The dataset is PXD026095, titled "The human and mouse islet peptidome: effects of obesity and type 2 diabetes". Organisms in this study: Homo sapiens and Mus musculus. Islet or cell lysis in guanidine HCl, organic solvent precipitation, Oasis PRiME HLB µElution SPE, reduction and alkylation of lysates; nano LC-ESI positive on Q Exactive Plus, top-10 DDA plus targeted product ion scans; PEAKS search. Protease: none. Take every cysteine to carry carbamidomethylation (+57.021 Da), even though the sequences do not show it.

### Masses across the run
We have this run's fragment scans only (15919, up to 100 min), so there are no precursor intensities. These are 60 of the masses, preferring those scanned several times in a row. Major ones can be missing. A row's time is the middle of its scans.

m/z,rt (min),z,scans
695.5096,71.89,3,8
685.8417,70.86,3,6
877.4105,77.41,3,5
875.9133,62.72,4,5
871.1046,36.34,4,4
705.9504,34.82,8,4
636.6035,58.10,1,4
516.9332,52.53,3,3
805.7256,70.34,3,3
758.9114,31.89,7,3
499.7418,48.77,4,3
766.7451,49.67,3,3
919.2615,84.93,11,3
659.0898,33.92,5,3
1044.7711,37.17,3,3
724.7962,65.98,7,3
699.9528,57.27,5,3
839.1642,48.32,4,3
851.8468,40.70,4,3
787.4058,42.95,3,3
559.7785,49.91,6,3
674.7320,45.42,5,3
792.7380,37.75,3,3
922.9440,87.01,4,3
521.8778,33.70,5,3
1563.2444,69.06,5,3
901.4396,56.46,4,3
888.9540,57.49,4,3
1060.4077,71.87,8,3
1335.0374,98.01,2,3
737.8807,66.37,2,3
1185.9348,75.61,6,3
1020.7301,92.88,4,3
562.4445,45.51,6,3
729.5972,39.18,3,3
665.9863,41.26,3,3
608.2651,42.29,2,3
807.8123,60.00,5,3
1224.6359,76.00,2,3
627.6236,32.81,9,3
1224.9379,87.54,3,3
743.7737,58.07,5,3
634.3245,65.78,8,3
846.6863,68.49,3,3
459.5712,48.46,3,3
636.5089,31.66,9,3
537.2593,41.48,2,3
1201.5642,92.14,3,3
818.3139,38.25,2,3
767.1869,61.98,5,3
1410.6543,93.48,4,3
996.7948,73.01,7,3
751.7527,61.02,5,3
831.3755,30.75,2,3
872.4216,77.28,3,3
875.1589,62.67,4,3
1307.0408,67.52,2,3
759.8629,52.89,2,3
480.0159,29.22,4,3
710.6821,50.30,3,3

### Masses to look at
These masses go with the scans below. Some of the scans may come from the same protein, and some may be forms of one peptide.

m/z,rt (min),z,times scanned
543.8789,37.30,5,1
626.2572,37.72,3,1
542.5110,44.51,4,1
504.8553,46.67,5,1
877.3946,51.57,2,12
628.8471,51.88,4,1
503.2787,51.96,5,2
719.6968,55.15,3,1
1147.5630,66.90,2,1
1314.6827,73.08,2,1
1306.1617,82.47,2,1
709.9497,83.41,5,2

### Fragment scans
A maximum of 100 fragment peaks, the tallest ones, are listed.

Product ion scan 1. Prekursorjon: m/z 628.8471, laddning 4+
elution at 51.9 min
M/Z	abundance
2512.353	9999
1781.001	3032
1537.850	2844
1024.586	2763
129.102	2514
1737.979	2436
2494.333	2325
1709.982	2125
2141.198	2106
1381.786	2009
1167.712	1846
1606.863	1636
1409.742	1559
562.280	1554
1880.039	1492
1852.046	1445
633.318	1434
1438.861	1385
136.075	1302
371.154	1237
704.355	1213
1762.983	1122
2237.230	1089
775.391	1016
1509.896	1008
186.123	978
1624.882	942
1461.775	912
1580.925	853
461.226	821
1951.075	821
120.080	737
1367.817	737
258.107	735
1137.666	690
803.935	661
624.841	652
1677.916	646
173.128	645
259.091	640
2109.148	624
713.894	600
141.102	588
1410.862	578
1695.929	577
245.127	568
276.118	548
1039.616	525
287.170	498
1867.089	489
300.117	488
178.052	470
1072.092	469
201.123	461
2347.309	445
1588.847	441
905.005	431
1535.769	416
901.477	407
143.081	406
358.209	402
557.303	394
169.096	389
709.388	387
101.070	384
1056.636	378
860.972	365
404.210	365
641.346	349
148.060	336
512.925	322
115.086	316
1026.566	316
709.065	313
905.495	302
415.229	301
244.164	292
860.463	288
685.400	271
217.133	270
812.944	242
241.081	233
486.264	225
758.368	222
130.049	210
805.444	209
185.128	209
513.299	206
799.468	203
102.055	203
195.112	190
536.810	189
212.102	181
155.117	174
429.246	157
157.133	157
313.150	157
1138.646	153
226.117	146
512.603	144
Best match: APSDPRLRQFLQKSLAAATGKQE [99%]
Protein: Somatostatin (Sst, P60041, Mus musculus)
Assignments: {"101.070": "imm Q", "102.055": "imm E", "120.080": "imm F", "130.049": "y1-H2O", "141.102": "a2", "148.060": "y1", "169.096": "b2", "258.107": "y2-H2O", "259.091": "y2-NH3", "276.118": "y2", "287.170": "int(TGK)", "300.117": "int(PSD)", "358.209": "int(ATGK)", "371.154": "b4", "404.210": "y3", "415.229": "int(TGKQ)", "461.226": "y4", "562.280": "y5", "633.318": "y6", "641.346": "b11++", "704.355": "y7", "758.368": "y8-NH3", "775.391": "y8", "803.935": "b14-H2O++", "812.944": "b14++", "860.972": "b15-NH3++", "905.005": "b16++", "1026.566": "b19++", "1409.742": "b12", "1537.850": "b13", "1606.863": "b14-H2O", "1624.882": "b14", "1709.982": "a15", "1737.979": "b15", "1852.046": "a17", "1880.039": "b17", "1951.075": "b18", "2109.148": "b20", "2237.230": "b21", "2347.309": "b22-H2O", "2512.353": "precursor"}

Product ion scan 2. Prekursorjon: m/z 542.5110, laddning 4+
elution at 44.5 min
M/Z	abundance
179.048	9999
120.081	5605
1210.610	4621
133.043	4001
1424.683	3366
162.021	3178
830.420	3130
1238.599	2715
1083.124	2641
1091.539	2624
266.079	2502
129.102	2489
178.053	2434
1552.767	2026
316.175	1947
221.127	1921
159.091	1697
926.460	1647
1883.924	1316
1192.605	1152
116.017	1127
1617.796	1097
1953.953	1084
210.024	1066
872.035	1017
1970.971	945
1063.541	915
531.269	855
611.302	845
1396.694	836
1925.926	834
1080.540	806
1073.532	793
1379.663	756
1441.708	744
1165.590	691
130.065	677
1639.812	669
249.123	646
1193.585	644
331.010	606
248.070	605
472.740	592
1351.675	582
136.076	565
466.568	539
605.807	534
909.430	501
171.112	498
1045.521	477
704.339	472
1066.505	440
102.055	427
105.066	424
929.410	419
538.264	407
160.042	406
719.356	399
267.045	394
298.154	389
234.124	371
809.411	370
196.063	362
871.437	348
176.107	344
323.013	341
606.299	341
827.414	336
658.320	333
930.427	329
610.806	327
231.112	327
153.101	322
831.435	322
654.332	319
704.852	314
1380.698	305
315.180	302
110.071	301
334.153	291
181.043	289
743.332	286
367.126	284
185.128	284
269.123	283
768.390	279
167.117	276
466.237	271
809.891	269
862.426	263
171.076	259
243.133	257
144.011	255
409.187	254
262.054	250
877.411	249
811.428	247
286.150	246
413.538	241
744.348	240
Best match: ERKAGCKNFFWKTFTSC [99%]
Protein: Somatostatin (Sst, P60041, Mus musculus)
Assignments: {"102.055": "a1", "120.081": "imm F", "133.043": "imm C(cam)", "159.091": "imm W", "179.048": "y1", "221.127": "int(TF-CO)", "231.112": "int(TF-H2O)", "248.070": "y2-H2O", "249.123": "int(TF)", "266.079": "y2", "269.123": "b2-NH3", "286.150": "b2", "315.180": "int(WK)", "334.153": "int(FW)", "367.126": "y3", "409.187": "int(NFF)", "413.538": "b10+++", "472.740": "b8++", "610.806": "b10-H2O++", "611.302": "b10-NH3++", "704.339": "b11-NH3++", "743.332": "y6", "768.390": "b12-NH3++", "827.414": "b13++", "830.420": "b7", "926.460": "b8-H2O", "929.410": "y7", "1063.541": "a9", "1073.532": "b9-H2O", "1091.539": "b9", "1210.610": "a10", "1238.599": "b10", "1396.694": "a11", "1424.683": "b11", "1552.767": "b12", "1883.924": "b15-H2O", "1970.971": "b16-H2O"}

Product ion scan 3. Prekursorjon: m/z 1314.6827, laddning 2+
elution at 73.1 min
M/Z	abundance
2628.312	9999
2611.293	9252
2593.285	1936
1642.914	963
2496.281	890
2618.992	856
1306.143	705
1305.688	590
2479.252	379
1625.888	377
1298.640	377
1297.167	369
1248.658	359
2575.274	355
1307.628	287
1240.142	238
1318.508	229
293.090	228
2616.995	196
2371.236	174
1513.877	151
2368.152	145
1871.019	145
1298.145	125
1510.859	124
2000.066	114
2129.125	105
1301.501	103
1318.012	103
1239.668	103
Best match: QELEEELDEAVERSLQSILRKN [90%]
Protein: Neuroendocrine convertase 2 (Pcsk2, P21661, Mus musculus)
Assignments: {"1240.142": "b21-NH3++", "1248.658": "b21++", "1305.688": "precursor-H2O++", "1306.143": "precursor-NH3++", "1513.877": "y13", "1625.888": "y14-NH3", "1642.914": "y14", "1871.019": "y16", "2000.066": "y17", "2129.125": "y18", "2368.152": "b20", "2371.236": "y20", "2479.252": "b21-NH3", "2496.281": "b21"}

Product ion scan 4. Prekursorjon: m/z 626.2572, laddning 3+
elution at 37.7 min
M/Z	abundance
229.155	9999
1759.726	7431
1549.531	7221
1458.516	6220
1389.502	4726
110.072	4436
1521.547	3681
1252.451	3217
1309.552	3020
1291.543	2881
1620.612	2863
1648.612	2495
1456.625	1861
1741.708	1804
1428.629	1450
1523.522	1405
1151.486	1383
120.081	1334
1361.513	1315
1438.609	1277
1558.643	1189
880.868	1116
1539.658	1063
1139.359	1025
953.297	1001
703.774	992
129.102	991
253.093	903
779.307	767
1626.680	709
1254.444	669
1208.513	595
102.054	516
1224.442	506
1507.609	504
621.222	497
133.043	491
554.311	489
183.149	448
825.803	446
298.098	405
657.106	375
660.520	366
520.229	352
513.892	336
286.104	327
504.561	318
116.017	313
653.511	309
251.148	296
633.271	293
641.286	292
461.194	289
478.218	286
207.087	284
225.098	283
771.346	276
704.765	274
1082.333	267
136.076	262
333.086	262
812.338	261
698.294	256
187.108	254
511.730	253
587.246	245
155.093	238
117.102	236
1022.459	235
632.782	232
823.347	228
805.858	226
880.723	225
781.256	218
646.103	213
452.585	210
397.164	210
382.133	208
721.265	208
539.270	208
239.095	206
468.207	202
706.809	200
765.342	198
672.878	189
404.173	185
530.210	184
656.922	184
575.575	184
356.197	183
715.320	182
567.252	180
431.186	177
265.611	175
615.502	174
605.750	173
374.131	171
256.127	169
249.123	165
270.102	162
Best match: RCSGCCGDEGLHCVPI [99%]
Protein: Placenta growth factor (Pgf, P49764, Mus musculus)
Assignments: {"102.054": "imm E", "110.072": "imm H", "133.043": "imm C(cam)", "229.155": "y2", "333.086": "int(CGD)", "397.164": "int(HCV)", "404.173": "b3", "461.194": "b4", "621.222": "b5", "781.256": "b6", "953.297": "b8", "1082.333": "b9", "1139.359": "b10", "1252.451": "b11", "1361.513": "a12", "1389.502": "b12", "1521.547": "a13", "1549.531": "b13", "1620.612": "a14", "1648.612": "b14"}

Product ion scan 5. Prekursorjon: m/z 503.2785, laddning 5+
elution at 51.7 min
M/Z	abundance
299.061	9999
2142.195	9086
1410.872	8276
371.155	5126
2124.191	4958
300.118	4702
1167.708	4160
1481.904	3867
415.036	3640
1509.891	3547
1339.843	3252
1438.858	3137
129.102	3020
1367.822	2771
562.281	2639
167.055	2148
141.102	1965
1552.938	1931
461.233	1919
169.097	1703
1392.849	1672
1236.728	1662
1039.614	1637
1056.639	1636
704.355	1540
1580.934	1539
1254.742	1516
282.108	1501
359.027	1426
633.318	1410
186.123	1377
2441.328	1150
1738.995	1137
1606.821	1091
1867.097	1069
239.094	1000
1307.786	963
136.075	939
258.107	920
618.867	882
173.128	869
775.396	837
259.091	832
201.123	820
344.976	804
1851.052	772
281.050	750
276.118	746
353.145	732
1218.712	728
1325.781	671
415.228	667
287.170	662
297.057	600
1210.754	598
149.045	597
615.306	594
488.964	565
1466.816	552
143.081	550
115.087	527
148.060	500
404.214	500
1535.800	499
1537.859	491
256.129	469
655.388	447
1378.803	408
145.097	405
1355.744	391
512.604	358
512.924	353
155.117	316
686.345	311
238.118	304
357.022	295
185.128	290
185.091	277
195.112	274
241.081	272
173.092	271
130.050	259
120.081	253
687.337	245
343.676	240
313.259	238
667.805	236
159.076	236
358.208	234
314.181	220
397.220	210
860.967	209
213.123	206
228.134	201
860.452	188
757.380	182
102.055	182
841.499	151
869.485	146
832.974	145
Same neutral mass as scan 1, in a different charge state and at about the same time. The peaks in common include that scan's y1, y2, y3, y4, y5, y6, y7 and y8.
Best match: APSDPRLRQFLQKSLAAATGKQE [99%]
Protein: Somatostatin (Sst, P60041, Mus musculus)
Assignments: {"102.055": "imm E", "120.081": "imm F", "130.050": "y1-H2O", "141.102": "a2", "148.060": "y1", "169.097": "b2", "228.134": "a3", "238.118": "b3-H2O", "256.129": "b3", "258.107": "y2-H2O", "259.091": "y2-NH3", "276.118": "y2", "282.108": "int(PSD-H2O)", "287.170": "int(TGK)", "300.118": "int(PSD)", "314.181": "int(GKQ)", "343.676": "y7-H2O++", "353.145": "b4-H2O", "358.208": "int(ATGK)", "371.155": "b4", "404.214": "y3", "415.228": "int(TGKQ)", "461.233": "y4", "562.281": "y5", "615.306": "y6-H2O", "633.318": "y6", "686.345": "y7-H2O", "687.337": "y7-NH3", "704.355": "y7", "757.380": "y8-H2O", "775.396": "y8", "860.967": "b15-NH3++", "869.485": "b15++", "1537.859": "b13", "2124.191": "y19-H2O", "2142.195": "y19", "2441.328": "y22"}

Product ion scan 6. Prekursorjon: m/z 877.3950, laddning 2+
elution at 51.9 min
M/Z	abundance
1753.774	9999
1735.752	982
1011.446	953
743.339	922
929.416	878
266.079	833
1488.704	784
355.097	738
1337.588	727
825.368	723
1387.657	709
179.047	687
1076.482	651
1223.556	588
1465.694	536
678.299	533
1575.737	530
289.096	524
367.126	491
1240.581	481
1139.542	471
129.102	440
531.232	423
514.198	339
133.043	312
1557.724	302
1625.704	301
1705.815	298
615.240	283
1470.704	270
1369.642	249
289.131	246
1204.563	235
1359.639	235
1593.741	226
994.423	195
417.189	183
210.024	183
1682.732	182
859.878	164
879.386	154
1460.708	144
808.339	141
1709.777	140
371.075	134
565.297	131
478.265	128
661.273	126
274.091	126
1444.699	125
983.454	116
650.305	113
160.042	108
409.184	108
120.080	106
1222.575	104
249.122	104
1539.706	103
Relative to scan 2, this peptide measures about 413.24 Da lighter. Shared peaks include that scan's y1, y2, y3, y6 and y7. Moved by the same mass: that scan's b7 to 417.189 (b4 here), b9 to 678.299 (b6 here), b10 to 825.368 (b7 here), b11 to 1011.446 (b8 here), b12 to 1139.542 (b9 here).
Best match: AGCKNFFWKTFTSC [99%]
Protein: Somatostatin (Sst, P60041, Mus musculus)
Assignments: {"120.080": "imm F", "133.043": "imm C(cam)", "179.047": "y1", "249.122": "int(TF)", "266.079": "y2", "289.096": "b3", "289.131": "int(CK)", "367.126": "y3", "409.184": "int(NFF)", "417.189": "b4", "478.265": "int(KTFT)", "514.198": "y4", "531.232": "b5", "615.240": "y5", "650.305": "a6", "661.273": "b6-NH3", "678.299": "b6", "743.339": "y6", "808.339": "b7-NH3", "825.368": "b7", "929.416": "y7", "983.454": "a8", "994.423": "b8-NH3", "1011.446": "b8", "1076.482": "y8", "1139.542": "b9", "1222.575": "b10-H2O", "1223.556": "y9", "1240.581": "b10", "1337.588": "y10", "1369.642": "b11-H2O", "1387.657": "b11", "1460.708": "a12", "1465.694": "y11", "1470.704": "b12-H2O", "1488.704": "b12", "1557.724": "b13-H2O", "1575.737": "b13", "1625.704": "y12", "1682.732": "y13", "1753.774": "precursor"}

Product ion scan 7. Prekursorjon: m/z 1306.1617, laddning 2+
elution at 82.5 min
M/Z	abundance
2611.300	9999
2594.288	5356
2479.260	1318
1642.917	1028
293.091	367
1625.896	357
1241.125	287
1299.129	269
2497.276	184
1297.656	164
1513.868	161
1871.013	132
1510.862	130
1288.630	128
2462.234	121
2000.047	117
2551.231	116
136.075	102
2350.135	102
Compared with scan 3, this peptide measures about 17.04 Da lighter. Shared peaks include that scan's y13, y14, y16 and y17. Shifted by that mass: scan 3's b21 to 2479.260.
Best match: (-17.03)-QELEEELDEAVERSLQSILRKN [60%]
Protein: Neuroendocrine convertase 2 (Pcsk2, P21661, Mus musculus), if the peptide is right
Assignments: {"1297.656": "precursor-NH3++", "1513.868": "y13", "1625.896": "y14-NH3", "1642.917": "y14", "1871.013": "y16", "2000.047": "y17", "2462.234": "b21-NH3", "2479.260": "b21", "2611.300": "precursor"}

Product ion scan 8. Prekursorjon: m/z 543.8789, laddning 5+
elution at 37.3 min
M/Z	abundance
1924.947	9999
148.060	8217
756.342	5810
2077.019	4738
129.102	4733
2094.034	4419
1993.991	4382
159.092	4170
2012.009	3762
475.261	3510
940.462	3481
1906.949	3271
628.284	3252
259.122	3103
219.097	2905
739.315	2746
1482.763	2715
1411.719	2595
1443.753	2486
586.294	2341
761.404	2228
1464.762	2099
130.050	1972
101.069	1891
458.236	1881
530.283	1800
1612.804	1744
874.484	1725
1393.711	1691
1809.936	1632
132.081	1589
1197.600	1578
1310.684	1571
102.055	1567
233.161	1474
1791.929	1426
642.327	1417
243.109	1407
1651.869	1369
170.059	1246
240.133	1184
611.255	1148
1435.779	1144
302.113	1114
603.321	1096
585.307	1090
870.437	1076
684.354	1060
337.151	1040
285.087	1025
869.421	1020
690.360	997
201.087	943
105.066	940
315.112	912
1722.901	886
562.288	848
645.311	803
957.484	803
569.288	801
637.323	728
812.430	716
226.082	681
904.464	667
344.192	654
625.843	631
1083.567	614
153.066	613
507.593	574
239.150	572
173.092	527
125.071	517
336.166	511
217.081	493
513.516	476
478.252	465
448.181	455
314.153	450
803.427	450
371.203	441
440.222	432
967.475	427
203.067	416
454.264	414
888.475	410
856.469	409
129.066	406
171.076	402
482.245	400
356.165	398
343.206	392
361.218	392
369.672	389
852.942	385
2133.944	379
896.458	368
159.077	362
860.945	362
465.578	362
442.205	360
Best match: WDMKLRHLGLGKTDASDSTQNQKS-(-0.98) [99%]
Protein: Secreted frizzled-related protein 3 (Frzb, P97401, Mus musculus)
Assignments: {"101.069": "imm Q", "105.066": "y1", "159.092": "imm W", "233.161": "y2", "302.113": "b2", "343.206": "y3-H2O", "344.192": "y3-NH3", "361.218": "y3", "371.203": "int(NQK)", "458.236": "y4-NH3", "475.261": "y4", "585.307": "y5-H2O", "586.294": "y5-NH3", "603.321": "y5", "625.843": "b10++", "642.327": "b17+++", "812.430": "b6-H2O", "852.942": "b15-H2O++", "896.458": "b16-H2O++", "1435.779": "b12", "1651.869": "b14", "1722.901": "b15", "1791.929": "b16-H2O", "1809.936": "b16", "1906.949": "b17-H2O", "1924.947": "b17", "1993.991": "b18-H2O", "2012.009": "b18"}

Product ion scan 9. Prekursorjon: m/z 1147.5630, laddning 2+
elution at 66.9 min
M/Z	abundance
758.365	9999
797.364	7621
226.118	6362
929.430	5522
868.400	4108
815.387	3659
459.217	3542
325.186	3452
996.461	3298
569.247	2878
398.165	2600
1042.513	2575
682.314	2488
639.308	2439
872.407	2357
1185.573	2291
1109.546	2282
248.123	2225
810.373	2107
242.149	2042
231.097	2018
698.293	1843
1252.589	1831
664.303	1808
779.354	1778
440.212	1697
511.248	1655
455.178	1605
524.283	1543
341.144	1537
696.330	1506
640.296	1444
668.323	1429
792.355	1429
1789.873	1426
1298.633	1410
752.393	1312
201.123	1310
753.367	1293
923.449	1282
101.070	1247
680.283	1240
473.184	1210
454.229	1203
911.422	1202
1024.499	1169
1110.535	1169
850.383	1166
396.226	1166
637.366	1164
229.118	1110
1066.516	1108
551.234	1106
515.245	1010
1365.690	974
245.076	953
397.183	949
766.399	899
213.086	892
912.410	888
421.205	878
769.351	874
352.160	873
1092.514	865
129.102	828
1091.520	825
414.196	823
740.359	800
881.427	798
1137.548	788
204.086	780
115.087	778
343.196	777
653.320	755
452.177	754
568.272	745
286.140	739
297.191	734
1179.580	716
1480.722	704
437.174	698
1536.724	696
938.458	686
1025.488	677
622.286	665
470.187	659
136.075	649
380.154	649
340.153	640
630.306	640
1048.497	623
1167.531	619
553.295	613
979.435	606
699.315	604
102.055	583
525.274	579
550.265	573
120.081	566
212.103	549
Best match: none found

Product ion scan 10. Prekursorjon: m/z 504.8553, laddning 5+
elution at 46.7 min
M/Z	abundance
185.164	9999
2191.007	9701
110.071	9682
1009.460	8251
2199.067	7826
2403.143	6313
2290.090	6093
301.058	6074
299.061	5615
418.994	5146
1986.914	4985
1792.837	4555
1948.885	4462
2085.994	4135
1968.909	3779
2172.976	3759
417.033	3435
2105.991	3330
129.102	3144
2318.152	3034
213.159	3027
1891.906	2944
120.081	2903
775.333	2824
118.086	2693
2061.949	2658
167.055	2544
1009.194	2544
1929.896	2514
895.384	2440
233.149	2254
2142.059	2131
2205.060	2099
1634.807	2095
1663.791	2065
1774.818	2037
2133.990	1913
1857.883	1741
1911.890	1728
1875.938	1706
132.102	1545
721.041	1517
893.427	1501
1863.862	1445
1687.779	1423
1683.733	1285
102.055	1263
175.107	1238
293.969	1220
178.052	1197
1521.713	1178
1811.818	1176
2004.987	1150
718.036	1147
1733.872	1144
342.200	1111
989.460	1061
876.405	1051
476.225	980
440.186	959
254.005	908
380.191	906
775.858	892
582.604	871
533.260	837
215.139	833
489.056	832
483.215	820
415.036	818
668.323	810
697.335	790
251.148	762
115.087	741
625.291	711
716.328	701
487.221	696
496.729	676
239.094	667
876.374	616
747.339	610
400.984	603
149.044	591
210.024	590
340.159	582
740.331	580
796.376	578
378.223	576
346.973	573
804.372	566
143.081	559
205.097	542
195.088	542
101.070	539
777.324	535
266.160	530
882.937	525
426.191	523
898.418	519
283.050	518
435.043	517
Best match: LVELHKDGEEEARQVAAEHGFGV [99%]
Protein: Neuroendocrine convertase 2 (Pcsk2, P21661, Mus musculus)
Assignments: {"101.070": "imm Q", "102.055": "imm E", "110.071": "imm H", "118.086": "y1", "120.081": "imm F", "175.107": "y2", "185.164": "a2", "213.159": "b2", "342.200": "b3", "380.191": "int(ELH)", "716.328": "y7", "1634.807": "b14", "1733.872": "b15", "1875.938": "b17", "1911.890": "y18-NH3", "2004.987": "b18", "2142.059": "b19", "2199.067": "b20", "2290.090": "y21-H2O", "2403.143": "b22"}

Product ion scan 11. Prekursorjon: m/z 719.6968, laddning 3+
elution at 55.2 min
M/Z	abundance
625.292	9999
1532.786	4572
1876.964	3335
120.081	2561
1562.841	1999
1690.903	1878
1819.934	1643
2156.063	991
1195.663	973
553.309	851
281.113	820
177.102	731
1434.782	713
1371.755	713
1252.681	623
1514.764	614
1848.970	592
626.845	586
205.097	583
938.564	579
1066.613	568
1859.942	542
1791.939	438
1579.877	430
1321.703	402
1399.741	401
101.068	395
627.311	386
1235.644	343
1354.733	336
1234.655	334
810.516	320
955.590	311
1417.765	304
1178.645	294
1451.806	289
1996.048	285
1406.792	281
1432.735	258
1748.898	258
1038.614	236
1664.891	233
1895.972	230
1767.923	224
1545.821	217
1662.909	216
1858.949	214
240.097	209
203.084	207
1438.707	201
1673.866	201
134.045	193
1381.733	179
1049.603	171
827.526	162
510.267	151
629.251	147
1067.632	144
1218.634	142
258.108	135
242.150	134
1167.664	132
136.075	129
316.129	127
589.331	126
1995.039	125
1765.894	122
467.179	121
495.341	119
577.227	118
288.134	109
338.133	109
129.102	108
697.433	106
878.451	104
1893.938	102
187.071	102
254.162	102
Best match: (-17.03)-QLERDPRIKMALQQEGFD [99%]
Protein: Neuroendocrine convertase 2 (Pcsk2, P21661, Mus musculus)
Assignments: {"120.081": "imm F", "134.045": "y1", "177.102": "int(GF-CO)", "187.071": "int(EG)", "203.084": "int(MA)", "205.097": "int(GF)", "240.097": "int(QE-H2O)", "242.150": "int(LQ)", "254.162": "int(PR)", "258.108": "int(QE)", "281.113": "y2", "338.133": "y3", "467.179": "y4", "495.341": "int(PRIK)", "510.267": "b4", "577.227": "y5-H2O", "625.292": "b5", "878.451": "b7", "1321.703": "b11", "1406.792": "a12", "1417.765": "b12-NH3", "1434.782": "b12", "1514.764": "y13-H2O", "1532.786": "y13", "1545.821": "b13-NH3", "1562.841": "b13", "1662.909": "a14", "1673.866": "b14-NH3", "1690.903": "b14", "1791.939": "a15", "1819.934": "b15", "1848.970": "a16", "1858.949": "b16-H2O", "1859.942": "b16-NH3", "1876.964": "b16"}

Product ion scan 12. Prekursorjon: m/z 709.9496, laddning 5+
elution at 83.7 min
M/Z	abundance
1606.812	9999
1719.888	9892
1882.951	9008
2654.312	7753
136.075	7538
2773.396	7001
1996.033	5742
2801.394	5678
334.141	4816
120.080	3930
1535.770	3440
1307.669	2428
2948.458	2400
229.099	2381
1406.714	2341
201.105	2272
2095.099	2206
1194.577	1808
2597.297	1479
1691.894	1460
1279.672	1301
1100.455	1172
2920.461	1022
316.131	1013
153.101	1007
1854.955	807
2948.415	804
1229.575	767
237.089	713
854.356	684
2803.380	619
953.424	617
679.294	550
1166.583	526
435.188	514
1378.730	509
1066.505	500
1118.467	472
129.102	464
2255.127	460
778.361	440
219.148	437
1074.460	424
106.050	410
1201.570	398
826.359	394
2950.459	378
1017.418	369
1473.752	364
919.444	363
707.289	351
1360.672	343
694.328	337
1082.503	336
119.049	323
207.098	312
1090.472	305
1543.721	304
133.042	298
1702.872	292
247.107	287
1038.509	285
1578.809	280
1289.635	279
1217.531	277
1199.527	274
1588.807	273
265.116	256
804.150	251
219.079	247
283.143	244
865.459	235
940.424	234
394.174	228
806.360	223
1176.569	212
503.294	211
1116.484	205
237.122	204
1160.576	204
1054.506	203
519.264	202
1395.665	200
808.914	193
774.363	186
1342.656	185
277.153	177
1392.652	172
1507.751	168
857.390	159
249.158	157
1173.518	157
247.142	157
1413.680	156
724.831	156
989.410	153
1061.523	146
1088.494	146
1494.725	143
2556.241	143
Best match: unidentified

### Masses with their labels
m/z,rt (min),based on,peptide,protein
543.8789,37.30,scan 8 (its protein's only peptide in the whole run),WDMKLRHLGLGKTDASDSTQNQKS-(-0.98),Frzb (rests on one peptide)
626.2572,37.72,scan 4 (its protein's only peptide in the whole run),RCSGCCGDEGLHCVPI,Pgf (rests on one peptide)
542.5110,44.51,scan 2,ERKAGCKNFFWKTFTSC,Sst
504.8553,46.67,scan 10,LVELHKDGEEEARQVAAEHGFGV,Pcsk2
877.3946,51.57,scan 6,AGCKNFFWKTFTSC,Sst
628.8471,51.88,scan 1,APSDPRLRQFLQKSLAAATGKQE,Sst
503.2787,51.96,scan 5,APSDPRLRQFLQKSLAAATGKQE,Sst
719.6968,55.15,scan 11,(-17.03)-QLERDPRIKMALQQEGFD,Pcsk2
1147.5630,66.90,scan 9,no label,-
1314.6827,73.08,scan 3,QELEEELDEAVERSLQSILRKN,Pcsk2
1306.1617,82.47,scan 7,(-17.03)-QELEEELDEAVERSLQSILRKN (uncertain),"Pcsk2, if the peptide is right"
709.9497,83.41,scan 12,no label,-

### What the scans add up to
- Scans 1, 2, 5 and 6: 3 peptides of Somatostatin (Sst, P60041, Mus musculus). These scans cover residues 25-47 and 100-116 of its 116 residues.
- Scans 3, 10 and 11: 3 peptides of Neuroendocrine convertase 2 (Pcsk2, P21661, Mus musculus). These scans cover residues 34-56, 87-104 and 616-637 of its 637 residues. Scan 7 may belong here too.